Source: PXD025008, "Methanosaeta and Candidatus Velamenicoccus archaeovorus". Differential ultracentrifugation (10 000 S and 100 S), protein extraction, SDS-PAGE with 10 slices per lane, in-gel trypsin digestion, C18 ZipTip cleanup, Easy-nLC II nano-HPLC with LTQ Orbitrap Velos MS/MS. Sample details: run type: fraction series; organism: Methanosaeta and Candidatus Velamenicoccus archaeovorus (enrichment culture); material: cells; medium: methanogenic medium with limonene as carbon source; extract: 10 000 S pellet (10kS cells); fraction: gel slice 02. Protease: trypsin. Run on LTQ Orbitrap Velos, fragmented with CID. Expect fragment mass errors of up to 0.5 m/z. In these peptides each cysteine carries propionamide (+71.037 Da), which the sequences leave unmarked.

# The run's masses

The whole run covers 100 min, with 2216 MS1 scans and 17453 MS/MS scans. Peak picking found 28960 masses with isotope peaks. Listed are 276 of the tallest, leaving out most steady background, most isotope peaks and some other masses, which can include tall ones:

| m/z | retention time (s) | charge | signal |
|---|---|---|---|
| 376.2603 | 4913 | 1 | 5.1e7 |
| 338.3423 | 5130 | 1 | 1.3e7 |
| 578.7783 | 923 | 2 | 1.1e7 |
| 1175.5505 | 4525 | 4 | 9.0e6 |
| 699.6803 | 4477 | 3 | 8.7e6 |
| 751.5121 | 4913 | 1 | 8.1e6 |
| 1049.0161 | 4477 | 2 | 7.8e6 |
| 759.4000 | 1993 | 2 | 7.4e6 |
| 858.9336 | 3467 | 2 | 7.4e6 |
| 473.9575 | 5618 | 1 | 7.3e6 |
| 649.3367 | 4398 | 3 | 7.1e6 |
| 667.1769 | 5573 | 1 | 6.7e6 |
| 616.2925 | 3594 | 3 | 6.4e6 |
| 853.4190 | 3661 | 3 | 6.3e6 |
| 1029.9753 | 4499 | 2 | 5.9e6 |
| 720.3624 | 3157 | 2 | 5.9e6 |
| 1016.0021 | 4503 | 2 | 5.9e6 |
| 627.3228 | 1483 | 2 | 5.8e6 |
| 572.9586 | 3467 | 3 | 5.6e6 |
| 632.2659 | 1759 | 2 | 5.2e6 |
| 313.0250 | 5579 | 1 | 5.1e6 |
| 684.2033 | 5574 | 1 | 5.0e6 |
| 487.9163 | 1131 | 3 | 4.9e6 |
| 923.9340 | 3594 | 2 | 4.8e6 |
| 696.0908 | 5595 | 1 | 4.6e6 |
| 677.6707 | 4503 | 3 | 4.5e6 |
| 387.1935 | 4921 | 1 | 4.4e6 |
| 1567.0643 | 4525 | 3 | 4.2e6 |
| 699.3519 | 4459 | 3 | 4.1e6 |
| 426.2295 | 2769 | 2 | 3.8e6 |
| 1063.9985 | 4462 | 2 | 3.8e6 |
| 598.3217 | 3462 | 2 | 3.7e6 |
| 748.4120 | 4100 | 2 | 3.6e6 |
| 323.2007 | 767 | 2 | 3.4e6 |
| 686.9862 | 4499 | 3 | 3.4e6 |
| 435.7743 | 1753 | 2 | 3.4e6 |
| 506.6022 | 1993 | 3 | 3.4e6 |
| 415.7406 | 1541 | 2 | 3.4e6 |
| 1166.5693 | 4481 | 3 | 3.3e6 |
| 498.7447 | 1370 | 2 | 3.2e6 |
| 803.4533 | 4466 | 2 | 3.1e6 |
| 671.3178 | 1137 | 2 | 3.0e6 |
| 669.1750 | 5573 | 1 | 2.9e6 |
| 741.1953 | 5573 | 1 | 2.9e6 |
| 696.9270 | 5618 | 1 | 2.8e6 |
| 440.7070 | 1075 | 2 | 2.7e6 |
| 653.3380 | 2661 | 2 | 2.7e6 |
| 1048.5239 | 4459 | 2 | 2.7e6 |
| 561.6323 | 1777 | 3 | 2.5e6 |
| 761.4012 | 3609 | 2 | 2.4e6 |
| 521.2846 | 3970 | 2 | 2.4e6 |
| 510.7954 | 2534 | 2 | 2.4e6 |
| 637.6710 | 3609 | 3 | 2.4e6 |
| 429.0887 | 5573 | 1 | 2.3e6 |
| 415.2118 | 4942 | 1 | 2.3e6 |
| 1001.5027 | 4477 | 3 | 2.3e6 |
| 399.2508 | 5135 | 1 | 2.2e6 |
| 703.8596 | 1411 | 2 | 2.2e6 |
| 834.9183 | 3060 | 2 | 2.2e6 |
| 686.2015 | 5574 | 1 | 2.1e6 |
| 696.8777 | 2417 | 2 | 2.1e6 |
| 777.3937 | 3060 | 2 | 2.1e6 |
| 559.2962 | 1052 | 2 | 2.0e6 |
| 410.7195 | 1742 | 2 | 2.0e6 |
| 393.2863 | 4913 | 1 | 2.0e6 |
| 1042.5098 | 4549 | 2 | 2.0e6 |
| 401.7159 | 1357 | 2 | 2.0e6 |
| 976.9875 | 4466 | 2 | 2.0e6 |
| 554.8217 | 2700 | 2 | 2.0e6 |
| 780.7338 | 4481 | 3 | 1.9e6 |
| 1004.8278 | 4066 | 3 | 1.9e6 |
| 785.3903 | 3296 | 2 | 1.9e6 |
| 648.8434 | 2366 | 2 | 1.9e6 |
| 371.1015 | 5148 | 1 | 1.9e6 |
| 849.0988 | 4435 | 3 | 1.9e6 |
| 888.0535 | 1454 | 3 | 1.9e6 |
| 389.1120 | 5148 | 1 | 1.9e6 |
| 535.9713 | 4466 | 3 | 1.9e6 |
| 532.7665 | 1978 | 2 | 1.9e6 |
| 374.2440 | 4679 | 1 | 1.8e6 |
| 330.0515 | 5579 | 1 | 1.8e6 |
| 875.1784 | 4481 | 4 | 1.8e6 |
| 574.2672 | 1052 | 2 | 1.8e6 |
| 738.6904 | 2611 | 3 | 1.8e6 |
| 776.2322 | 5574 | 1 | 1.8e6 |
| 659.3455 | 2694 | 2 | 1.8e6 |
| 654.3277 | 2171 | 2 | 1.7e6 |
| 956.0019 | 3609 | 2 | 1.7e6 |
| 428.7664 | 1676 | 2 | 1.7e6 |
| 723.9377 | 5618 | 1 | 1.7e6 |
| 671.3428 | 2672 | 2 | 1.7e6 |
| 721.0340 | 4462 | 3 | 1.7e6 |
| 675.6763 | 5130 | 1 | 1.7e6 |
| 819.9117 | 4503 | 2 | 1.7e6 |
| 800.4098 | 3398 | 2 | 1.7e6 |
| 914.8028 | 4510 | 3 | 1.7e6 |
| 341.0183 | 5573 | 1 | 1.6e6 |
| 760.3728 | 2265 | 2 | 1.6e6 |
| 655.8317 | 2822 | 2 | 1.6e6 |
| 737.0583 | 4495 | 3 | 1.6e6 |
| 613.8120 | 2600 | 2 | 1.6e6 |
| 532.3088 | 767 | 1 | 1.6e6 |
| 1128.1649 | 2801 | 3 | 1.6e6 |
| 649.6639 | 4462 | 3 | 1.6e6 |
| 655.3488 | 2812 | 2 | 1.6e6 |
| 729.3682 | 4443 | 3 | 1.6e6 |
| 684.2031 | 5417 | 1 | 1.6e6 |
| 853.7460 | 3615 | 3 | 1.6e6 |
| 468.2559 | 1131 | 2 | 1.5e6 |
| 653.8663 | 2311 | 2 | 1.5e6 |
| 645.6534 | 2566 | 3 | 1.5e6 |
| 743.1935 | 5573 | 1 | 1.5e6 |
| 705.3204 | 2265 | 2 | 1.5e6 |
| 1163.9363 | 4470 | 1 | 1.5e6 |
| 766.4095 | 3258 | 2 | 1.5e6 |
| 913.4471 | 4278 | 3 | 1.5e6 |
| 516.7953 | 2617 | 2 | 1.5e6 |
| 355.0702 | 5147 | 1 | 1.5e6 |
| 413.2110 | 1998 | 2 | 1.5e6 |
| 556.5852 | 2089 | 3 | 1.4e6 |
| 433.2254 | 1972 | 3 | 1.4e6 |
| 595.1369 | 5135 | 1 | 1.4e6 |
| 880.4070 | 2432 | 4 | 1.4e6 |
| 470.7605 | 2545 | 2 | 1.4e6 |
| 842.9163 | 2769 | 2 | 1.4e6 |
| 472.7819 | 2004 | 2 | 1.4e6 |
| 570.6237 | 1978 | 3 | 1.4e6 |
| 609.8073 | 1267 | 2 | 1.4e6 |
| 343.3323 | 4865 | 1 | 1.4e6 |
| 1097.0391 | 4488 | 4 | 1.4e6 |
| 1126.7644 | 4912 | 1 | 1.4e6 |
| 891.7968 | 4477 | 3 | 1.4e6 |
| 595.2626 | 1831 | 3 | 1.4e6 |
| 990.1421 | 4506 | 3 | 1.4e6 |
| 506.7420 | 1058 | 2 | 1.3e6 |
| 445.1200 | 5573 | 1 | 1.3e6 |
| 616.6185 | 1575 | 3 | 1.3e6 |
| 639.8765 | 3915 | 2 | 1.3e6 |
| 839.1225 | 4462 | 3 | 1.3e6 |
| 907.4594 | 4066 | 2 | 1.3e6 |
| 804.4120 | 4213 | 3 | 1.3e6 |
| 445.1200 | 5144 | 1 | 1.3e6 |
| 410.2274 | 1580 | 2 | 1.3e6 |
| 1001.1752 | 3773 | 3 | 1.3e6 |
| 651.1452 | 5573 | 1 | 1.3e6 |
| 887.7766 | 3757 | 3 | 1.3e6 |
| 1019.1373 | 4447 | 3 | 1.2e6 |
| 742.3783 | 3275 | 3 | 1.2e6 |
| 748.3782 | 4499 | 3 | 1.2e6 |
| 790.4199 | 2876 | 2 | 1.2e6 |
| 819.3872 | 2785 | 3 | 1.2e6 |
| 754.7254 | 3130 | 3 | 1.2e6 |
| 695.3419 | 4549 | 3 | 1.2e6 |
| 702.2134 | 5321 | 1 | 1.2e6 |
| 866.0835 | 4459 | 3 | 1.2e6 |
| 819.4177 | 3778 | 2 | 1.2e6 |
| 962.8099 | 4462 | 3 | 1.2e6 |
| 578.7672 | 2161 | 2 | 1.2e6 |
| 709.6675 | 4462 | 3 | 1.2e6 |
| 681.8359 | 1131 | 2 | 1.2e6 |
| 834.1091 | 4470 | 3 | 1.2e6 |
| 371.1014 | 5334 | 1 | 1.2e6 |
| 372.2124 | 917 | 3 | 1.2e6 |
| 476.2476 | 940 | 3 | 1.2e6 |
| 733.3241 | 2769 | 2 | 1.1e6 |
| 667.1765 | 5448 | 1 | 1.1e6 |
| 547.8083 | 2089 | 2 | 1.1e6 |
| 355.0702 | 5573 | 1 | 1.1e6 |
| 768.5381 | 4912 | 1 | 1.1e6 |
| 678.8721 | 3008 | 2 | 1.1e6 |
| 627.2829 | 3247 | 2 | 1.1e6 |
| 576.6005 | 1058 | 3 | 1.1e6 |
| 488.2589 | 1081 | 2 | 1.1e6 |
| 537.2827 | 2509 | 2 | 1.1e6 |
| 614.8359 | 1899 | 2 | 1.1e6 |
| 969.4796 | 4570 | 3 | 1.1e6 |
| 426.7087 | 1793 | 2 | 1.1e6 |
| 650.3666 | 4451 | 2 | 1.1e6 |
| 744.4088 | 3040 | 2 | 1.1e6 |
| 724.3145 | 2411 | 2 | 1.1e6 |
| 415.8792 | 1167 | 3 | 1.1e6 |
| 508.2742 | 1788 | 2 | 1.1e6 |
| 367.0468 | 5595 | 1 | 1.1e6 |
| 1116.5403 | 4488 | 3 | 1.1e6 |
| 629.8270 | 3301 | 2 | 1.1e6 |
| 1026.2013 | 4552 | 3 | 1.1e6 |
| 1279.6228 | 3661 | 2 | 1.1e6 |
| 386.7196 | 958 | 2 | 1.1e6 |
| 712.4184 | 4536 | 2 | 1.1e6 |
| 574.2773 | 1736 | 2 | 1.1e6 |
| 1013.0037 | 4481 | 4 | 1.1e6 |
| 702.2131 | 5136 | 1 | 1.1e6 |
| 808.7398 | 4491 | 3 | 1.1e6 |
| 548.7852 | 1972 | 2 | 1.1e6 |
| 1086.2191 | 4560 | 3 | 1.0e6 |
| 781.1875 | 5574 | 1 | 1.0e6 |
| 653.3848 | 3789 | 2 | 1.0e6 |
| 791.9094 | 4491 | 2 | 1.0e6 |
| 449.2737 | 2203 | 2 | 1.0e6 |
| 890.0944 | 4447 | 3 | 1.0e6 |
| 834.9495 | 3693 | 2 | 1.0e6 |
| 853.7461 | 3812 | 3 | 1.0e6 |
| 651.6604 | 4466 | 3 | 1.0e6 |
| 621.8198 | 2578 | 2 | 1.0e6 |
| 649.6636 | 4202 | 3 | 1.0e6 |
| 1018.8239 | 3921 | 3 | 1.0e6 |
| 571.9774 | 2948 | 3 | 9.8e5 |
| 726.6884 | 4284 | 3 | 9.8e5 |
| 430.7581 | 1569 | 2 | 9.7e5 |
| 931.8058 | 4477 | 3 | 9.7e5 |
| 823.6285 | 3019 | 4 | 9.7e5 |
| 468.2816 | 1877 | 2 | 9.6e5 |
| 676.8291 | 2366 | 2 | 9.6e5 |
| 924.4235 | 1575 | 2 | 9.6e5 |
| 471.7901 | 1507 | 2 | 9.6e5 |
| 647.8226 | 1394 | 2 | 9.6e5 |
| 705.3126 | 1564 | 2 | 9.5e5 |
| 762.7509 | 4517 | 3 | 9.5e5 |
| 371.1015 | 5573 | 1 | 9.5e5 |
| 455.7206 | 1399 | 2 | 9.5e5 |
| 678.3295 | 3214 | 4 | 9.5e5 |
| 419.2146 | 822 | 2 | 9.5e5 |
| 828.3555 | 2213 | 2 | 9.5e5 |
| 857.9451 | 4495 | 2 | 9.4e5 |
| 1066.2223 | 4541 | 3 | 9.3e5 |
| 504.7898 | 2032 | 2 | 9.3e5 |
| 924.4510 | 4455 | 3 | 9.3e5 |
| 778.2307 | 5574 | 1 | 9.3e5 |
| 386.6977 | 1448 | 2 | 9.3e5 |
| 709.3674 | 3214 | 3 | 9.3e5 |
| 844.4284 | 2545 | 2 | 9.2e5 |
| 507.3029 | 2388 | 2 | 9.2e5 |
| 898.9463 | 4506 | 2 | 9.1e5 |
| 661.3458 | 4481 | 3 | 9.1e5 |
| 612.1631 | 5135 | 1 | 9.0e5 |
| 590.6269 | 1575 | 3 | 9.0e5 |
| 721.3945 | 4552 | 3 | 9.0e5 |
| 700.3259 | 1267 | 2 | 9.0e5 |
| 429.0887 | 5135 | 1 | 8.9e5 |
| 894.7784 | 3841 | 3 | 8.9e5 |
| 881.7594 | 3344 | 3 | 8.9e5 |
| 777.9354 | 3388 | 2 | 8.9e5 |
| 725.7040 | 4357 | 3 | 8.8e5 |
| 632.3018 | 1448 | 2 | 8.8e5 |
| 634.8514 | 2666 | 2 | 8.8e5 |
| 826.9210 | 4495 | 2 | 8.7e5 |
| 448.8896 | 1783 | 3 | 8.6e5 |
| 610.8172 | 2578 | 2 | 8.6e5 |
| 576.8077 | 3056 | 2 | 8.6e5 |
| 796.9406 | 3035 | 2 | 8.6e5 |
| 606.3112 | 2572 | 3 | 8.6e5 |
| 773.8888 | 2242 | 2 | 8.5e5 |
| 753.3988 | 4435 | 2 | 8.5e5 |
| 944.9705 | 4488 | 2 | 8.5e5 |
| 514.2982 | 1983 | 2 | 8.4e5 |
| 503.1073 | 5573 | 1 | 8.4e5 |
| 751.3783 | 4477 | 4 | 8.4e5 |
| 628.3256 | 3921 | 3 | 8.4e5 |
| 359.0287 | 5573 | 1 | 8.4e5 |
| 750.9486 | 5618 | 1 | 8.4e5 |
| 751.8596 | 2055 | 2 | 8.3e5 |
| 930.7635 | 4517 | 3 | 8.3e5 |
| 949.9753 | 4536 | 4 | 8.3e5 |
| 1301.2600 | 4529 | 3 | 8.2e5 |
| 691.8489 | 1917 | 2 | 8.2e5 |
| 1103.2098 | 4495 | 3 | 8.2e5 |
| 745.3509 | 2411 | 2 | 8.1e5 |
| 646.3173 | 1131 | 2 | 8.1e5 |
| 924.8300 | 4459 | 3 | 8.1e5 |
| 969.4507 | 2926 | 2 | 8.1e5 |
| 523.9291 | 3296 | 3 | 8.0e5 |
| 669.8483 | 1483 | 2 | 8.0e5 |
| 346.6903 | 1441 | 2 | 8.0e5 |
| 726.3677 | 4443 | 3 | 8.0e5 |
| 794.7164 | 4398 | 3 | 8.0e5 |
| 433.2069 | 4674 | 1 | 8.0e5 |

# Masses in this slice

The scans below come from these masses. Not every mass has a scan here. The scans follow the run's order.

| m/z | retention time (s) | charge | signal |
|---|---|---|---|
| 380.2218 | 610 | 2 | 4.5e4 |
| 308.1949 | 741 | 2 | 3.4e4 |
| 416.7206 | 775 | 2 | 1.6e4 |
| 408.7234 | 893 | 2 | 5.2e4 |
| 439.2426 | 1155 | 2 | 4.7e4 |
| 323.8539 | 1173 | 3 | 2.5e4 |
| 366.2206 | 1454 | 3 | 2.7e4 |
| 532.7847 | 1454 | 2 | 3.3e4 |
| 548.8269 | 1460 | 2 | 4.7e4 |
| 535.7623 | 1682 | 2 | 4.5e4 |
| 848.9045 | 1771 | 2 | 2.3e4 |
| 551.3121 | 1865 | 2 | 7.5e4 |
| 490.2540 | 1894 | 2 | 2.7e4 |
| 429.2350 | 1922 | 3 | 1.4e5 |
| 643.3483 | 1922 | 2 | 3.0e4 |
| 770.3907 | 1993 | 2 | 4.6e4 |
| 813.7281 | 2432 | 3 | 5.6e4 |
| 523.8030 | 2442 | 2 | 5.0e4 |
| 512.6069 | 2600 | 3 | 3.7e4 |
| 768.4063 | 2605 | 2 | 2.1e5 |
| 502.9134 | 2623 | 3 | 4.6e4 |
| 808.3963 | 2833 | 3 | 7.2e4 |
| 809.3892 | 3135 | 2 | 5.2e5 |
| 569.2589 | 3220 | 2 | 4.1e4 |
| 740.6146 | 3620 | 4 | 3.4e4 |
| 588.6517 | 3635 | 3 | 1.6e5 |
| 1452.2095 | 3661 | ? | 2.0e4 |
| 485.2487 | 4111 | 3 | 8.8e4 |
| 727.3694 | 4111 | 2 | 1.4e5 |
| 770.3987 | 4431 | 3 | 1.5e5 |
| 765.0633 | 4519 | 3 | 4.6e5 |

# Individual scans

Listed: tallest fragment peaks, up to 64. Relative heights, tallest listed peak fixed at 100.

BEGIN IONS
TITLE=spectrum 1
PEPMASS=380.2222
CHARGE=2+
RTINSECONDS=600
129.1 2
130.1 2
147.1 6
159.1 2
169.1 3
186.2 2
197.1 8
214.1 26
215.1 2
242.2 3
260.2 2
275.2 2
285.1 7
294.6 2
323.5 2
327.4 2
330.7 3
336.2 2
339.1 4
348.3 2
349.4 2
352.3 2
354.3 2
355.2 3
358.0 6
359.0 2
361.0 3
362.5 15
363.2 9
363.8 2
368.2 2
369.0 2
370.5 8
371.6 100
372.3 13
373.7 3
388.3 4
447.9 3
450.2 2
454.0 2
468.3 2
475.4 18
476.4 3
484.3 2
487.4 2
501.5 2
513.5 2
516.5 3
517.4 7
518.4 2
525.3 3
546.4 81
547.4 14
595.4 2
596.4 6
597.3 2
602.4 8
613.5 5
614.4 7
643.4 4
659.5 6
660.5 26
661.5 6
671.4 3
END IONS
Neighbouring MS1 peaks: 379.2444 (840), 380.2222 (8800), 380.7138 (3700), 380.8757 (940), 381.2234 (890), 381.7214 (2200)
Top candidate: VNASLQK
Match confidence: very strong, 99%
Peak annotations:
* 147.1 = y1
* 388.3 = y3
* 475.4 = y4
* 546.4 = y5
* 660.5 = y6
* 214.1 = b2
* 285.1 = b3
* 372.3 = b4
* 613.5 = b6
* 129.1 = y1-H2O
* 643.4 = y6-NH3
* 197.1 = b2-NH3
* 354.3 = b4-H2O
* 355.2 = b4-NH3
* 596.4 = b6-NH3
* 186.2 = a2
* 371.6 = p-H2O 2+
* 476.4 = y4 isotope
* 547.4 = y5 isotope
* 597.3 = b6-NH3 isotope
* 661.5 = y6 isotope

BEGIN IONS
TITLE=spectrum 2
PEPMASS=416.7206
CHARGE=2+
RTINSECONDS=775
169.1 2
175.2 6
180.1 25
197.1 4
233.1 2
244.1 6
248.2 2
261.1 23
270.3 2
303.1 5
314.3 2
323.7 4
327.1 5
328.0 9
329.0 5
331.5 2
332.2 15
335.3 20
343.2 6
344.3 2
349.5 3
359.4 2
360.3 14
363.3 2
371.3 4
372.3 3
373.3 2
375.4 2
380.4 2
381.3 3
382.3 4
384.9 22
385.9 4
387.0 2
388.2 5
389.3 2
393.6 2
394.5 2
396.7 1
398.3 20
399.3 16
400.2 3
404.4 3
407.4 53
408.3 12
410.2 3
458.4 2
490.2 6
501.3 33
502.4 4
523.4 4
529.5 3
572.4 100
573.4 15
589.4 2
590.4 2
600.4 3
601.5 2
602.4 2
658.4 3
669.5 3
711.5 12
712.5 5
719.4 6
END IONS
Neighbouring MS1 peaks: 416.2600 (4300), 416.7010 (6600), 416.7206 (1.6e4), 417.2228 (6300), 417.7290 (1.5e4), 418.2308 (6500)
Top candidate: IM[Oxidation]APTQR
Match confidence: very strong, 99%
Peak annotations:
* 175.2 = y1
* 303.1 = y2
* 404.4 = y3
* 501.3 = y4
* 572.4 = y5
* 719.4 = y6
* 360.3 = y6 2+
* 261.1 = b2
* 332.2 = b3
* 658.4 = b6
* 233.1 = a2
* 407.4 = p-H2O 2+
* 573.4 = y5 isotope

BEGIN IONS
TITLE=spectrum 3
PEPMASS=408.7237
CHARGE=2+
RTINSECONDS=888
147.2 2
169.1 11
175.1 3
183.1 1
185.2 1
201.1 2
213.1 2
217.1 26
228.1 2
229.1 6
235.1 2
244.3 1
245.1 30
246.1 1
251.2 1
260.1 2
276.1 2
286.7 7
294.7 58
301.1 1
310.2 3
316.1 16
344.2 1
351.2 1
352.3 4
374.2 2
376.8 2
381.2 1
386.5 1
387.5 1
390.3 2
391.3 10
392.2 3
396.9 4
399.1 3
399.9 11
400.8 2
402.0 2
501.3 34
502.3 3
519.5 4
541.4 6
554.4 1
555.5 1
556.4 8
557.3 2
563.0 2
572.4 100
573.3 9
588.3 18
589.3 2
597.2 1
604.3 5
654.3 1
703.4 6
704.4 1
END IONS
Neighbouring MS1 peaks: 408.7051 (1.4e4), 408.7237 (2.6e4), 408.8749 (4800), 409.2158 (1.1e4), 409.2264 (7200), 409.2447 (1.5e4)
Relative to scan 2, the neutral mass is about 15.99 Da lighter. Shared peaks include scan 2's y1, y4 and y5. Moved by the same mass, divided by the ion's charge: scan 2's b2 to 245.1, b3 to 316.1, y6 to 703.4, y6 2+ to 352.3.
Top candidate: IMAPTQR
Match confidence: strong, 90%
Peak annotations:
* 175.1 = y1
* 501.3 = y4
* 572.4 = y5
* 286.7 = y5 2+
* 703.4 = y6
* 352.3 = y6 2+
* 245.1 = b2
* 316.1 = b3
* 217.1 = a2
* 399.9 = p-H2O 2+
* 502.3 = y4 isotope
* 573.3 = y5 isotope
* 704.4 = y6 isotope

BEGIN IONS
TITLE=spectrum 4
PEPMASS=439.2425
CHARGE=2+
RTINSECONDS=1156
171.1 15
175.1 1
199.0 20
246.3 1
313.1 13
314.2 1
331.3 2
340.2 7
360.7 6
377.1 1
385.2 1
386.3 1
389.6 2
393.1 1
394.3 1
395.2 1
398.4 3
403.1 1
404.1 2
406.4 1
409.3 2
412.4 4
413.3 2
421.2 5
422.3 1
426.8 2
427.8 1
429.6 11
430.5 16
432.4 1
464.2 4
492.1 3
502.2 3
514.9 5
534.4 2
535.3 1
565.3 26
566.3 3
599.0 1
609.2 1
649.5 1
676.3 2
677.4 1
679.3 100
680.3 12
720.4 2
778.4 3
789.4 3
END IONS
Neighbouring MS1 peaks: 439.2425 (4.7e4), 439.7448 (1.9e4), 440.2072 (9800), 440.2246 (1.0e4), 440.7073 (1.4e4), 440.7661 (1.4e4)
Top candidate: VVNPSFSK
Match confidence: strong, 85%
Could also be: something else [very weak, 15%]
Peak annotations:
* 565.3 = y5
* 679.3 = y6
* 340.2 = y6 2+
* 778.4 = y7
* 199.0 = b2
* 313.1 = b3
* 331.3 = y6-H2O 2+
* 171.1 = a2
* 430.5 = p-H2O 2+
* 566.3 = y5 isotope
* 680.3 = y6 isotope

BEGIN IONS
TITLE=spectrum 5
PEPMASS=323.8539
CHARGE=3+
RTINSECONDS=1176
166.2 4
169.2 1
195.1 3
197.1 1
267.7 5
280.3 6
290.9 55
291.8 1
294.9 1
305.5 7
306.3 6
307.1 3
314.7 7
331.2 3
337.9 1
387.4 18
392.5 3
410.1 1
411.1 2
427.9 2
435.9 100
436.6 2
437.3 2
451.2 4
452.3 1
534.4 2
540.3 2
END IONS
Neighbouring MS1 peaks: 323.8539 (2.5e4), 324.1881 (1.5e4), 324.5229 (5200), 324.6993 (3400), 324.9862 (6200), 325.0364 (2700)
Top candidate: VPVDIDRR
Match confidence: very strong, 99%
Peak annotations:
* 331.2 = y2
* 166.2 = y2 2+
* 280.3 = y4 2+
* 387.4 = y6 2+
* 435.9 = y7 2+
* 290.9 = y7 3+
* 411.1 = b4

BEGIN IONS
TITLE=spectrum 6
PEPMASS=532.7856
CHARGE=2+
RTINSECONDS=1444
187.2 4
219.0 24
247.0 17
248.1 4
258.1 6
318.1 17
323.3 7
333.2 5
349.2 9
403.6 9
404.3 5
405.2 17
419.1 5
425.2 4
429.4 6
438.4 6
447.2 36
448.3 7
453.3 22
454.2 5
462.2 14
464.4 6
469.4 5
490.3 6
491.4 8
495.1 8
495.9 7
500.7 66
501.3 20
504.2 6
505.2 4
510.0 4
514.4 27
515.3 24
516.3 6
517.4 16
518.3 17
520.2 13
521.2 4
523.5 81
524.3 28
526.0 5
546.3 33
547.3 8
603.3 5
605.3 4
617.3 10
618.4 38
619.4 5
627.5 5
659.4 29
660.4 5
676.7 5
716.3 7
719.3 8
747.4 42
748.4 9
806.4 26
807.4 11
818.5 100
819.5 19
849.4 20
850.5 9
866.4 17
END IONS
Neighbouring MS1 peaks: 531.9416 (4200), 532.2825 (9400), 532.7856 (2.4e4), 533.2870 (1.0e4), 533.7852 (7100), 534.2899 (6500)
Top candidate: M[Oxidation]VAEGVLTTK
Match confidence: very strong, 99%
Peak annotations:
* 248.1 = y2
* 349.2 = y3
* 462.2 = y4
* 618.4 = y6
* 747.4 = y7
* 818.5 = y8
* 247.0 = b2
* 318.1 = b3
* 447.2 = b4
* 504.2 = b5
* 603.3 = b6
* 716.3 = b7
* 219.0 = a2
* 419.1 = a4
* 523.5 = p-H2O 2+
* 448.3 = b4 isotope
* 619.4 = y6 isotope
* 748.4 = y7 isotope
* 819.5 = y8 isotope

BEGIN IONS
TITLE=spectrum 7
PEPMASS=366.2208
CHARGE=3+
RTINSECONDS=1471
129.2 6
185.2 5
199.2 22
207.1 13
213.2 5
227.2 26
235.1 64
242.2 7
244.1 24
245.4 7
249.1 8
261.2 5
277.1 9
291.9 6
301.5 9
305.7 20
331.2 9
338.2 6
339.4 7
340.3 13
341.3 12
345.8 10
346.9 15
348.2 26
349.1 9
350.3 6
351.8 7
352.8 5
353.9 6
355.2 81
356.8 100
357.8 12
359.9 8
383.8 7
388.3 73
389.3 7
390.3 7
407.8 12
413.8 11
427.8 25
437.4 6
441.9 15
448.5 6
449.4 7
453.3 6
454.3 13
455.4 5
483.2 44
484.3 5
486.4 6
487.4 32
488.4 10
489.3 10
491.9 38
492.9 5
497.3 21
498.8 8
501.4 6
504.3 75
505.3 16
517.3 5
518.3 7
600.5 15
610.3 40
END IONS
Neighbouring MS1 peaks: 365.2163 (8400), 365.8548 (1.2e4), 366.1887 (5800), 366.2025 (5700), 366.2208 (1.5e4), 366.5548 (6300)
Top candidate: NRPEIVGLAK
Match confidence: very strong, 99%
Peak annotations:
* 331.2 = y3
* 388.3 = y4
* 487.4 = y5
* 244.1 = y5 2+
* 600.5 = y6
* 413.8 = y8 2+
* 491.9 = y9 2+
* 497.3 = b4
* 249.1 = b4 2+
* 610.3 = b5
* 305.7 = b5 2+
* 355.2 = b6 2+
* 383.8 = b7 2+
* 389.3 = y4 isotope
* 488.4 = y5 isotope

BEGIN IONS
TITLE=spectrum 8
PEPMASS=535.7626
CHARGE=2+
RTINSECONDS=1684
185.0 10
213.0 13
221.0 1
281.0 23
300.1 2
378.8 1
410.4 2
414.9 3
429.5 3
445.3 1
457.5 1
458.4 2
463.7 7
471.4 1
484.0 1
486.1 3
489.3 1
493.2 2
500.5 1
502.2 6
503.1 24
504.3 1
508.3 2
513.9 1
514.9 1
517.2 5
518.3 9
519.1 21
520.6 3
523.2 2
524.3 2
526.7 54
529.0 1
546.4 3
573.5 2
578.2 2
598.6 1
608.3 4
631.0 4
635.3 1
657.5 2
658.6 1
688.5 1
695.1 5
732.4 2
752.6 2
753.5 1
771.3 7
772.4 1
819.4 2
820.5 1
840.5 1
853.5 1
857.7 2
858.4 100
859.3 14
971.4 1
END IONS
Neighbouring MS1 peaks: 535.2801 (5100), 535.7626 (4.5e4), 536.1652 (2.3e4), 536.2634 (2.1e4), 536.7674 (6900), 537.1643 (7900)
Top candidate: VISYDNMTK
Match confidence: very strong, 99%
Peak annotations:
* 493.2 = y4
* 608.3 = y5
* 771.3 = y6
* 858.4 = y7
* 213.0 = b2
* 300.1 = b3
* 185.0 = a2
* 526.7 = p-H2O 2+
* 772.4 = y6 isotope
* 859.3 = y7 isotope

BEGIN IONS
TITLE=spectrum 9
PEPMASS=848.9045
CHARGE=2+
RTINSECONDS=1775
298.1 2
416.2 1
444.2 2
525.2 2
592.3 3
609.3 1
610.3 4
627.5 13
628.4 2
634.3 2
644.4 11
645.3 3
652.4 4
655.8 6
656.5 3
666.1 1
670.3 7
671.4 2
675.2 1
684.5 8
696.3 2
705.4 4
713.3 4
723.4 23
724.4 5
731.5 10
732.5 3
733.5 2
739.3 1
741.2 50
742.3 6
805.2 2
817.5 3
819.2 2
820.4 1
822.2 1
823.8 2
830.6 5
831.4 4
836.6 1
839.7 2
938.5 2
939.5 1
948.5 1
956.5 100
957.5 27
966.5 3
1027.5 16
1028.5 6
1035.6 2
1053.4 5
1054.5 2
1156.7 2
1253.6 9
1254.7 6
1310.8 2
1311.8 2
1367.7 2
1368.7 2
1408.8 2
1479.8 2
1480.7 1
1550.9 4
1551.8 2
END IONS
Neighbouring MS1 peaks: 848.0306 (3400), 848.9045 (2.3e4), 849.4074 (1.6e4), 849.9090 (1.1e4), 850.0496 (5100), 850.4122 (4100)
Top candidate: TDLGGPEAPQSPEEAAK
Match confidence: very strong, 99%
Peak annotations:
* 644.4 = y6
* 731.5 = y7
* 956.5 = y9
* 1027.5 = y10
* 1253.6 = y12
* 627.5 = y12 2+
* 1310.8 = y13
* 655.8 = y13 2+
* 1367.7 = y14
* 684.5 = y14 2+
* 444.2 = b5
* 670.3 = b7
* 966.5 = b10
* 1053.4 = b11
* 1408.8 = b14
* 1550.9 = b16
* 652.4 = b7-H2O
* 723.4 = b8-H2O
* 948.5 = b10-H2O
* 1035.6 = b11-H2O
* 741.2 = b8 or y15 2+
* 645.3 = y6 isotope
* 671.4 = b7 isotope
* 724.4 = b8-H2O isotope
* 732.5 = y7 isotope
* 957.5 = y9 isotope
* 1028.5 = y10 isotope
* 1054.5 = b11 isotope
* 1254.7 = y12 isotope
* 1368.7 = y14 isotope
* 1551.8 = b16 isotope

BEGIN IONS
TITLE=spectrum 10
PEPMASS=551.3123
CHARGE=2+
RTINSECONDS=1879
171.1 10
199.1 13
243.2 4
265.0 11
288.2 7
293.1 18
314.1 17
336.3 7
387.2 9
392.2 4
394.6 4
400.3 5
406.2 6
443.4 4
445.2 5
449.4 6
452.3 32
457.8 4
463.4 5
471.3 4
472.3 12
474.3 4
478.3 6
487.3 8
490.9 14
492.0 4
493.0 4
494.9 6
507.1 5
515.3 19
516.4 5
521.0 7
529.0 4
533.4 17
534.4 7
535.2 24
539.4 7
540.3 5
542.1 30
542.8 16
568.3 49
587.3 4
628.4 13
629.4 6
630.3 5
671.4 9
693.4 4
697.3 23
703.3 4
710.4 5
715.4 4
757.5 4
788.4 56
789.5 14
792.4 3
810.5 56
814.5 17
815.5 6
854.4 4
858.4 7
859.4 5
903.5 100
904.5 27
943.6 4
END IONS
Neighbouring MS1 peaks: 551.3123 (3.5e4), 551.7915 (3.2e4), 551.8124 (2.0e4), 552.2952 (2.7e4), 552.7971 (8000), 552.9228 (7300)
Top candidate: unidentified

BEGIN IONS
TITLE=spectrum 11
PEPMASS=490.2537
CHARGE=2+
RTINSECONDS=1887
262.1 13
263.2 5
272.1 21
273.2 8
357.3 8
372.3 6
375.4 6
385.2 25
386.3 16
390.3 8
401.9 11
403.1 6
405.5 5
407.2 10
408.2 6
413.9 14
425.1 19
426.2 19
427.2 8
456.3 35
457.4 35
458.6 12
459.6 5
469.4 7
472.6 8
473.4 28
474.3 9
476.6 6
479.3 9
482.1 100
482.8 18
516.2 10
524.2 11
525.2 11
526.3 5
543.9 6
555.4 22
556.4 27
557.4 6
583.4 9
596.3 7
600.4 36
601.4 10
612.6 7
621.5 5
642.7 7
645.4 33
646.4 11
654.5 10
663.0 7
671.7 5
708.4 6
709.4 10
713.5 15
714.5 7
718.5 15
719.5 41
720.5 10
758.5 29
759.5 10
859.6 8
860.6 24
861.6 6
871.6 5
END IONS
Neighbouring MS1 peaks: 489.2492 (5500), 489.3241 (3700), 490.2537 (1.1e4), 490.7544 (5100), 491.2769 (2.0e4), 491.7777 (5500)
Top candidate: CSYVALPR
Match confidence: very strong, 99%
Peak annotations:
* 272.1 = y2
* 385.2 = y3
* 456.3 = y4
* 555.4 = y5
* 718.5 = y6
* 262.1 = b2
* 425.1 = b3
* 524.2 = b4
* 708.4 = b6
* 407.2 = b3-H2O
* 482.1 = p-NH3 2+

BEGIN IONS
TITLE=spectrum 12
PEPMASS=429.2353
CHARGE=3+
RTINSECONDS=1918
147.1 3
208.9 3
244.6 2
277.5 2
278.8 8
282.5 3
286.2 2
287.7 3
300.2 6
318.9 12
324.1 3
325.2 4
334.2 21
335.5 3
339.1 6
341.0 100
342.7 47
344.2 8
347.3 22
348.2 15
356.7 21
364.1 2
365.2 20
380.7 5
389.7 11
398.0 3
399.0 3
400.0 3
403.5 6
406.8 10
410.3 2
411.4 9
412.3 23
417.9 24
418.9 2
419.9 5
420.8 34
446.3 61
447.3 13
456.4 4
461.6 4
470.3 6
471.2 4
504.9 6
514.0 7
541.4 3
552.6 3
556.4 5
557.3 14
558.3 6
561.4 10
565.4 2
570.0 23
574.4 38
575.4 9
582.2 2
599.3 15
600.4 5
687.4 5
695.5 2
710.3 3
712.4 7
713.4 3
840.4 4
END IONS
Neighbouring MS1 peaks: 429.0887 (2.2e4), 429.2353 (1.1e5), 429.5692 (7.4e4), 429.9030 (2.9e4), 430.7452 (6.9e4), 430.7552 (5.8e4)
Top candidate: FGHEQLQVSIK
Match confidence: very strong, 99%
Peak annotations:
* 147.1 = y1
* 347.3 = y3
* 446.3 = y4
* 574.4 = y5
* 287.7 = y5 2+
* 687.4 = y6
* 344.2 = y6 2+
* 541.4 = y9 2+
* 570.0 = y10 2+
* 599.3 = b5
* 300.2 = b5 2+
* 712.4 = b6
* 356.7 = b6 2+
* 840.4 = b7
* 420.8 = b7 2+
* 470.3 = b8 2+
* 557.3 = y5-NH3
* 278.8 = y5-H2O 2+
* 447.3 = y4 isotope
* 558.3 = y5-NH3 isotope
* 575.4 = y5 isotope
* 600.4 = b5 isotope
* 713.4 = b6 isotope

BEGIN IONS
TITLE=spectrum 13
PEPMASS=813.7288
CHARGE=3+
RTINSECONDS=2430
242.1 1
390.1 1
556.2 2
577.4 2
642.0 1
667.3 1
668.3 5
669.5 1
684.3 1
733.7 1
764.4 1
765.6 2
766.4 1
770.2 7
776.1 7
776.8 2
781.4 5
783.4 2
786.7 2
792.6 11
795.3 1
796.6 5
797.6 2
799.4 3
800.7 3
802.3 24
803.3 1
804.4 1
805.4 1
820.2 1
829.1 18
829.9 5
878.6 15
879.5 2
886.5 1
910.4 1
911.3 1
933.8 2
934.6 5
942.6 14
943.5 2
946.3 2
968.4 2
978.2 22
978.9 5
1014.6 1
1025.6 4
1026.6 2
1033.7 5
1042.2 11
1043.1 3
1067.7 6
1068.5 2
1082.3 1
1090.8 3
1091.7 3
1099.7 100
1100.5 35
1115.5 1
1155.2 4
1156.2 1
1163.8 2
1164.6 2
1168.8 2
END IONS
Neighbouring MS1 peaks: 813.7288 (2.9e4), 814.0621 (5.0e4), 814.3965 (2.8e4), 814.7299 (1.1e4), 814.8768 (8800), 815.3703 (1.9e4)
Top candidate: IQDQAQVGGM[Oxidation]LEKDELYDTAAK
Match confidence: very strong, 99%
Peak annotations:
* 668.3 = y6
* 781.4 = y7
* 800.7 = y14 2+
* 829.1 = y15 2+
* 878.6 = y16 2+
* 942.6 = y17 2+
* 978.2 = y18 2+
* 1042.2 = y19 2+
* 1099.7 = y20 2+
* 1163.8 = y21 2+
* 669.5 = y6 isotope

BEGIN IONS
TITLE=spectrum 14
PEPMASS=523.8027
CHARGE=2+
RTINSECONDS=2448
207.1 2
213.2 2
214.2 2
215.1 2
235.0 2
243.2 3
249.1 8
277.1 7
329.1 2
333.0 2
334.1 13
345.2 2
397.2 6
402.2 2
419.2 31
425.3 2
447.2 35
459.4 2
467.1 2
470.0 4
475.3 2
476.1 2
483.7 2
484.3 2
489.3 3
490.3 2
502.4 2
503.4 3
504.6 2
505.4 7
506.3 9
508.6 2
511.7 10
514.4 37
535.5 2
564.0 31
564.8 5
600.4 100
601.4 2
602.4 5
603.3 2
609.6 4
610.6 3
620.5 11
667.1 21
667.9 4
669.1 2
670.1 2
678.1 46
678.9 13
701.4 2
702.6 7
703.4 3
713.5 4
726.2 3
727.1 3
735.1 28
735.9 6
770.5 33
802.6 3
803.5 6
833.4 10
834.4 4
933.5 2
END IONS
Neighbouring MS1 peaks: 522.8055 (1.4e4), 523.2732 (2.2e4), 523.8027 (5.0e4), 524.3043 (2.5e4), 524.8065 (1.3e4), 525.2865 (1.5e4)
Top candidate: LYGLPGATVR
Match confidence: very strong, 99%
Peak annotations:
* 503.4 = y5
* 600.4 = y6
* 713.5 = y7
* 770.5 = y8
* 277.1 = b2
* 334.1 = b3
* 447.2 = b4
* 249.1 = a2
* 419.2 = a4
* 514.4 = p-H2O 2+

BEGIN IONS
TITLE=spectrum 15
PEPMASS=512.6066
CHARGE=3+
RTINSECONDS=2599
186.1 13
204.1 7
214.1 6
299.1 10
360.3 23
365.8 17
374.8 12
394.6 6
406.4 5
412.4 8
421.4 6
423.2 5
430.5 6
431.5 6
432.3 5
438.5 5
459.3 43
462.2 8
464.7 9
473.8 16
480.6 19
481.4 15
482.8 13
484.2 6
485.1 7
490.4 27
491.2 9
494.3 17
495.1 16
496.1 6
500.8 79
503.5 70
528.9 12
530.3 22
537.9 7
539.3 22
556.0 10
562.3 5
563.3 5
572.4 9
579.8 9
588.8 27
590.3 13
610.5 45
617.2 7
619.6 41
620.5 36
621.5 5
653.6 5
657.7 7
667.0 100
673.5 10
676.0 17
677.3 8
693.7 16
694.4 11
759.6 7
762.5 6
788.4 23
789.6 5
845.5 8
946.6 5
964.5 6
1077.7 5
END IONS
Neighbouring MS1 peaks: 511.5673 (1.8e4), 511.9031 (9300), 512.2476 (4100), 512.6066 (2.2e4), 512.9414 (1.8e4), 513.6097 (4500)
Top candidate: GQIYQSADTLVGVGK
Match confidence: very strong, 99%
Peak annotations:
* 204.1 = y2
* 360.3 = y4
* 459.3 = y5
* 572.4 = y6
* 673.5 = y7
* 788.4 = y8
* 430.5 = y9 2+
* 946.6 = y10
* 537.9 = y11 2+
* 619.6 = y12 2+
* 676.0 = y13 2+
* 186.1 = b2
* 299.1 = b3
* 462.2 = b4
* 590.3 = b5
* 677.3 = b6
* 374.8 = b7 2+
* 432.3 = b8 2+
* 964.5 = b9
* 482.8 = b9 2+
* 1077.7 = b10
* 539.3 = b10 2+
* 588.8 = b11 2+
* 617.2 = b12 2+
* 667.0 = b13 2+
* 464.7 = y10-H2O 2+
* 528.9 = y11-H2O 2+
* 610.5 = y12-H2O 2+
* 365.8 = b7-H2O 2+
* 423.2 = b8-H2O 2+
* 530.3 = b10-H2O 2+
* 579.8 = b11-H2O 2+
* 562.3 = a5
* 473.8 = y10 2+ or b9-H2O 2+
* 789.6 = y8 isotope

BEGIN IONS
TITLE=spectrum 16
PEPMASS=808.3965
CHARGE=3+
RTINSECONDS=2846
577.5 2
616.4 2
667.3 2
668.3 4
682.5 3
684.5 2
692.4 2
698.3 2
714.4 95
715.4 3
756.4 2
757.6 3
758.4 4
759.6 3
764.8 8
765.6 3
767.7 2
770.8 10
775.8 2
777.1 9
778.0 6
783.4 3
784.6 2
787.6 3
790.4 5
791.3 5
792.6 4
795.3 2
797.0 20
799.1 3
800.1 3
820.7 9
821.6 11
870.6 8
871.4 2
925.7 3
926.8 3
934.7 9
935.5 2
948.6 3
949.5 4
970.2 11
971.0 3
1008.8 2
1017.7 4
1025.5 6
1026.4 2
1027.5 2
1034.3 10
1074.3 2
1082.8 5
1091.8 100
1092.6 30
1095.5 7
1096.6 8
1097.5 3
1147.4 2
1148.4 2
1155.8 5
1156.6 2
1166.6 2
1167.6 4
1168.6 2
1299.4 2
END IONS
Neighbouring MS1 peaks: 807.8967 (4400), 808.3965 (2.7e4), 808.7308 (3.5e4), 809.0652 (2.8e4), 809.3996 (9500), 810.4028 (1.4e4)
Compared with scan 13, this peptide measures about 16.00 Da lighter. Shared peaks include that scan's y6. Shifted by that mass, divided by the ion's charge: that scan's y14 2+ to 792.6, y15 2+ to 820.7, y16 2+ to 870.6, y17 2+ to 934.7, y18 2+ to 970.2.
Top candidate: IQDQAQVGGMLEKDELYDTAAK
Match confidence: very strong, 99%
Peak annotations:
* 668.3 = y6
* 1025.5 = y9
* 698.3 = y12 2+
* 792.6 = y14 2+
* 820.7 = y15 2+
* 870.6 = y16 2+
* 934.7 = y17 2+
* 970.2 = y18 2+
* 1034.3 = y19 2+
* 1091.8 = y20 2+
* 1155.8 = y21 2+
* 770.8 = y21 3+
* 783.4 = b7
* 757.6 = b14 2+
* 1017.7 = b18 2+
* 764.8 = y21-H2O 3+
* 1026.4 = y9 isotope

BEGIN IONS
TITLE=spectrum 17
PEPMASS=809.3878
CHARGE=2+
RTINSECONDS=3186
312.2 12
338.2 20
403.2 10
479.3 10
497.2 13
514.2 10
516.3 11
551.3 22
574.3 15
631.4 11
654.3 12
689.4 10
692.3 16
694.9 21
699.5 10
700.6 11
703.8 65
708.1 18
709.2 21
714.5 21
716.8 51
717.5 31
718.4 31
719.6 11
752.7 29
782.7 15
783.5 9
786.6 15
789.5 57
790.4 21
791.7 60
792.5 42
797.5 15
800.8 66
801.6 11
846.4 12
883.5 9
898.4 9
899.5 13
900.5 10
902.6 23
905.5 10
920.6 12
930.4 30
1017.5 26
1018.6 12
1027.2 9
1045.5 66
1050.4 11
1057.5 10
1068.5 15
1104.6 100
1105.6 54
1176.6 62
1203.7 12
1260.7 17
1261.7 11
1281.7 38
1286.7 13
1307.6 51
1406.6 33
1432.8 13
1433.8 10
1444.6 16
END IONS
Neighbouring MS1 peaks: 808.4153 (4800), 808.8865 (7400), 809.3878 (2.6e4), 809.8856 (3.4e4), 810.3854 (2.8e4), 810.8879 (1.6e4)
Top candidate: no reliable match

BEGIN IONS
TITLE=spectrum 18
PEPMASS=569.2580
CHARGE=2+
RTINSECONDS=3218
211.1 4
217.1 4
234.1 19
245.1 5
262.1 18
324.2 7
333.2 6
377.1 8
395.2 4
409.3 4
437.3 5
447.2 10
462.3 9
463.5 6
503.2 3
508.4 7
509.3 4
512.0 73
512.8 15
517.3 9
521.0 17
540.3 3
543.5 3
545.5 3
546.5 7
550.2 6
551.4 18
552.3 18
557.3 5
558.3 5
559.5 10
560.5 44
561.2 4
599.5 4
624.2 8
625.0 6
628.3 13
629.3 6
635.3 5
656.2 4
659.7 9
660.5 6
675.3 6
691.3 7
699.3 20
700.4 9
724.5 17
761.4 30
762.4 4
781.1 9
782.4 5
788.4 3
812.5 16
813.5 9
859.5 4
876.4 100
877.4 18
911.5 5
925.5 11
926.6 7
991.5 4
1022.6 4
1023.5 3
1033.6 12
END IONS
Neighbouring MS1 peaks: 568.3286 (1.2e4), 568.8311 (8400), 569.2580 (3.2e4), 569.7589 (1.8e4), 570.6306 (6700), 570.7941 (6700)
Top candidate: NFDWQNWK
Match confidence: very strong, 99%
Peak annotations:
* 333.2 = y2
* 447.2 = y3
* 761.4 = y5
* 876.4 = y6
* 512.0 = y7 2+
* 262.1 = b2
* 377.1 = b3
* 691.3 = b5
* 991.5 = b7
* 558.3 = y4-NH3
* 859.5 = y6-NH3
* 245.1 = b2-NH3
* 788.4 = b6-NH3
* 234.1 = a2
* 560.5 = p-H2O 2+
* 762.4 = y5 isotope
* 877.4 = y6 isotope

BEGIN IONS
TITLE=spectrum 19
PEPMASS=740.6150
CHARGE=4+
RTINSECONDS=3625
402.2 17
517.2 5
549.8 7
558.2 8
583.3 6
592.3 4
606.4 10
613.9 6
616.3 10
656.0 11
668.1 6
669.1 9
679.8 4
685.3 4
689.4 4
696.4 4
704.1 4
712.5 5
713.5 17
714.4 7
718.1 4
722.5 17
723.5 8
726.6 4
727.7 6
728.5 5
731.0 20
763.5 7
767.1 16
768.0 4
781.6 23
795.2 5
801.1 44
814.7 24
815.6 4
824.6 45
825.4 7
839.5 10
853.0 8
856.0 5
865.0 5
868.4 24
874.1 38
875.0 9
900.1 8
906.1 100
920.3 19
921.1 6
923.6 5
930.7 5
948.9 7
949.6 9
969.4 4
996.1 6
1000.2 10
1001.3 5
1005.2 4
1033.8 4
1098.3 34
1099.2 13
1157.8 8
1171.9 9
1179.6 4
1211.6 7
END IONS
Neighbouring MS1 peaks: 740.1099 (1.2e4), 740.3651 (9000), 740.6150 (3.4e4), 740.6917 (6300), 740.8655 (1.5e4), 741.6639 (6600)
Top candidate: IELSDPGKEEIVDYEKYGEFVDPGTK at M+2
Match confidence: very strong, 99%
Peak annotations:
* 402.2 = y4
* 517.2 = y5
* 616.3 = y6
* 763.5 = y7
* 949.6 = y9
* 767.1 = y13 2+
* 824.6 = y14 2+
* 874.1 = y15 2+
* 930.7 = y16 2+
* 801.1 = y21 3+
* 868.4 = y23 3+
* 906.1 = y24 3+
* 558.2 = b5
* 969.4 = b9
* 1211.6 = b11
* 606.4 = b11 2+
* 656.0 = b12 2+
* 713.5 = b13 2+
* 923.6 = b16 2+
* 1098.3 = b19 2+
* 1171.9 = b20 2+
* 781.6 = b20 3+
* 814.7 = b21 3+
* 853.0 = b22 3+

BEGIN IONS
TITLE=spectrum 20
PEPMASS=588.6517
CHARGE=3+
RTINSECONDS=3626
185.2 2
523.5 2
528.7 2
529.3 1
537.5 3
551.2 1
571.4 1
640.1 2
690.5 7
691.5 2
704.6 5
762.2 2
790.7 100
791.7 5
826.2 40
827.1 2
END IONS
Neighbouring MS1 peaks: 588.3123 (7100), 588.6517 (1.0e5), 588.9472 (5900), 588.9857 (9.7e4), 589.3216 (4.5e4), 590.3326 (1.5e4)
Top candidate: IAGDELDTAVVEYLKK
Match confidence: strong, 90%
Peak annotations:
* 640.1 = y11 2+
* 704.6 = y12 2+
* 762.2 = y13 2+
* 790.7 = y14 2+
* 826.2 = y15 2+
* 185.2 = b2

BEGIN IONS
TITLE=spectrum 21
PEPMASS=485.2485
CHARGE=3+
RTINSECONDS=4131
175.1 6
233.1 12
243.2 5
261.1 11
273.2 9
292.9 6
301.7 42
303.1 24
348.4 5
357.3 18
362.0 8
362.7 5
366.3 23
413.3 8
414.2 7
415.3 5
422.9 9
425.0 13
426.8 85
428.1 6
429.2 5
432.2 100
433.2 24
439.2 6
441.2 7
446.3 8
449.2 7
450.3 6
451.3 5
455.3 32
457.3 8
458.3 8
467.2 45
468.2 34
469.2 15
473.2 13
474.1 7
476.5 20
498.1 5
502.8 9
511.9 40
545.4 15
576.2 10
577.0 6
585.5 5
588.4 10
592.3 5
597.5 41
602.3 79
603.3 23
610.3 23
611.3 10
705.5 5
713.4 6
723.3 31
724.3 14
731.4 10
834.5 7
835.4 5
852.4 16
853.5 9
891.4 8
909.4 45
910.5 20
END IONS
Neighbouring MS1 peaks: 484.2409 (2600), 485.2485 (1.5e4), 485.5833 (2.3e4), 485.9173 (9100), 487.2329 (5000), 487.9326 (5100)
Top candidate: FISFDLEGLEQR
Match confidence: very strong, 99%
Peak annotations:
* 175.1 = y1
* 303.1 = y2
* 432.2 = y3
* 273.2 = y4 2+
* 602.3 = y5
* 301.7 = y5 2+
* 731.4 = y6
* 366.3 = y6 2+
* 422.9 = y7 2+
* 597.5 = y10 2+
* 261.1 = b2
* 610.3 = b5
* 723.3 = b6
* 362.0 = b6 2+
* 852.4 = b7
* 426.8 = b7 2+
* 909.4 = b8
* 455.3 = b8 2+
* 511.9 = b9 2+
* 576.2 = b10 2+
* 357.3 = y6-H2O 2+
* 588.4 = y10-H2O 2+
* 592.3 = b5-H2O
* 834.5 = b7-H2O
* 891.4 = b8-H2O
* 446.3 = b8-H2O 2+
* 502.8 = b9-H2O 2+
* 233.1 = a2
* 467.2 = a4
* 545.4 = y4 or y9-NH3 2+
* 433.2 = y3 isotope
* 603.3 = y5 isotope
* 611.3 = b5 isotope
* 724.3 = b6 isotope
* 853.5 = b7 isotope
* 910.5 = b8 isotope

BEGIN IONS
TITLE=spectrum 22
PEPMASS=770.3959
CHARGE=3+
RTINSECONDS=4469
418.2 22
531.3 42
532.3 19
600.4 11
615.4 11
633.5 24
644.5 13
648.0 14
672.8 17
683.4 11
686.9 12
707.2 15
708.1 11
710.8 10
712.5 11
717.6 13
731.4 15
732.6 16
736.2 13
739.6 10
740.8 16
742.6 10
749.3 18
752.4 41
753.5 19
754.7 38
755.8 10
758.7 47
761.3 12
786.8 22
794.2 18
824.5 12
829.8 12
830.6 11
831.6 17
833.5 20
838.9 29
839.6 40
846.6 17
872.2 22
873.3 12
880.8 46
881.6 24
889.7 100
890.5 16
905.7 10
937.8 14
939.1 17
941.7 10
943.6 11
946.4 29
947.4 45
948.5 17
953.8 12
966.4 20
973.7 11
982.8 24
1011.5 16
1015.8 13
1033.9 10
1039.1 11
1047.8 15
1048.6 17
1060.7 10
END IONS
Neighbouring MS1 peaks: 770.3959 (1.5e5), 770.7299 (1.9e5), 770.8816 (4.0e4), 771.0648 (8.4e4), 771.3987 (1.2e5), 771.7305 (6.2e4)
Top candidate: LTMSVTPTLASM[Oxidation]LTDSLLQDR
Match confidence: very strong, 99%
Peak annotations:
* 418.2 = y3
* 531.3 = y4
* 644.5 = y5
* 731.4 = y6
* 846.6 = y7
* 947.4 = y8
* 648.0 = y11 2+
* 683.4 = y12 2+
* 838.9 = y15 2+
* 889.7 = y16 2+
* 939.1 = y17 2+
* 982.8 = y18 2+
* 732.6 = b14 2+
* 833.5 = b16 2+
* 948.5 = y8 isotope

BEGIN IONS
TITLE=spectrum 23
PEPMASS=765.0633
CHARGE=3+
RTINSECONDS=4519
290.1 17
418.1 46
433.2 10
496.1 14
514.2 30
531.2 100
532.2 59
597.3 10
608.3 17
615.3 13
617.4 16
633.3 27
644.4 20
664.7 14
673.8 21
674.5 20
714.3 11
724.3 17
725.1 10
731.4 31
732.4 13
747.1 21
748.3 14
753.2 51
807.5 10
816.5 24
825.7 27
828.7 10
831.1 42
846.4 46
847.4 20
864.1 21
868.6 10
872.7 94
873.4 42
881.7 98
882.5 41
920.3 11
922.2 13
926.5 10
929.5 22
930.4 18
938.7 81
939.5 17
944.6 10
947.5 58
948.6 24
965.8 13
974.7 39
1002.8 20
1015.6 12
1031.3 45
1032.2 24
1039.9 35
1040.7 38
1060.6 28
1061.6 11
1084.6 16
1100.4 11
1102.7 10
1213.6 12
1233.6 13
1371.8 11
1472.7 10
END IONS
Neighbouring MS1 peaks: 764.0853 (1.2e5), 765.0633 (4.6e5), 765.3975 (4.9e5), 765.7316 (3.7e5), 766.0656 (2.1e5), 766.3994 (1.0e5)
Compared with scan 22, the neutral mass is about 16.00 Da lighter. The peaks in common include that scan's y3, y4, y5, y6, y7 and y8. Moved by the same mass, divided by the ion's charge: that scan's b14 2+ to 724.3, b16 2+ to 825.7, y15 2+ to 831.1, y18 2+ to 974.7.
Top candidate: LTMSVTPTLASMLTDSLLQDR
Match confidence: very strong, 99%
Peak annotations:
* 290.1 = y2
* 418.1 = y3
* 531.2 = y4
* 644.4 = y5
* 731.4 = y6
* 846.4 = y7
* 947.5 = y8
* 831.1 = y15 2+
* 974.7 = y18 2+
* 1039.9 = y19 2+
* 433.2 = b4
* 633.3 = b6
* 944.6 = b9
* 1015.6 = b10
* 1102.7 = b11
* 1233.6 = b12
* 617.4 = b12 2+
* 673.8 = b13 2+
* 724.3 = b14 2+
* 825.7 = b16 2+
* 938.7 = b18 2+
* 1002.8 = b19 2+
* 714.3 = y6-NH3
* 615.3 = b6-H2O
* 926.5 = b9-H2O
* 1084.6 = b11-H2O
* 608.3 = b12-H2O 2+
* 816.5 = b16-H2O 2+
* 514.2 = b5-H2O or y4-NH3
* 881.7 = y16 2+ or b17 2+
* 732.4 = y6 isotope
* 847.4 = y7 isotope
* 948.6 = y8 isotope

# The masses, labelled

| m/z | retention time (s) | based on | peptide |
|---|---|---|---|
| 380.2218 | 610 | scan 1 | VNASLQK |
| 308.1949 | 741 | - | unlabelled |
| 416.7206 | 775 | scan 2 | IM[Oxidation]APTQR |
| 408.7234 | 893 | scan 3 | IMAPTQR |
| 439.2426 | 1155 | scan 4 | VVNPSFSK |
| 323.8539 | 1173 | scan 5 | VPVDIDRR |
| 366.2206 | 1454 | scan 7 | NRPEIVGLAK |
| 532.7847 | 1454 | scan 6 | M[Oxidation]VAEGVLTTK |
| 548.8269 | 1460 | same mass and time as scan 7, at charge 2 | NRPEIVGLAK |
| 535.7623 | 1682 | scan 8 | VISYDNMTK |
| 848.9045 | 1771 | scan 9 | TDLGGPEAPQSPEEAAK |
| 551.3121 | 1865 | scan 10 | unlabelled |
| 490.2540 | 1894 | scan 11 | CSYVALPR |
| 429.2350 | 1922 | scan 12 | FGHEQLQVSIK |
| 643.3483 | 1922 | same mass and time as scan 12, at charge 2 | FGHEQLQVSIK |
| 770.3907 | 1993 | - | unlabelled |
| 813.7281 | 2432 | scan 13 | IQDQAQVGGM[Oxidation]LEKDELYDTAAK |
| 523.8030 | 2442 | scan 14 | LYGLPGATVR |
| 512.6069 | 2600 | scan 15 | GQIYQSADTLVGVGK |
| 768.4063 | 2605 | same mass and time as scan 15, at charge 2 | GQIYQSADTLVGVGK |
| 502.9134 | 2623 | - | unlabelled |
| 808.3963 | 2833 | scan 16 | IQDQAQVGGMLEKDELYDTAAK |
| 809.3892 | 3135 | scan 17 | unlabelled |
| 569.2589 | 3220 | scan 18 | NFDWQNWK |
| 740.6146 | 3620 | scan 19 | IELSDPGKEEIVDYEKYGEFVDPGTK at M+2 |
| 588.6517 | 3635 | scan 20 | IAGDELDTAVVEYLKK |
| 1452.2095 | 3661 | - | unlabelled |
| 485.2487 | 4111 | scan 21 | FISFDLEGLEQR |
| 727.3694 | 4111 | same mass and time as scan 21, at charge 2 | FISFDLEGLEQR |
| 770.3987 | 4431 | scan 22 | LTMSVTPTLASM[Oxidation]LTDSLLQDR |
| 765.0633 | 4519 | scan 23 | LTMSVTPTLASMLTDSLLQDR |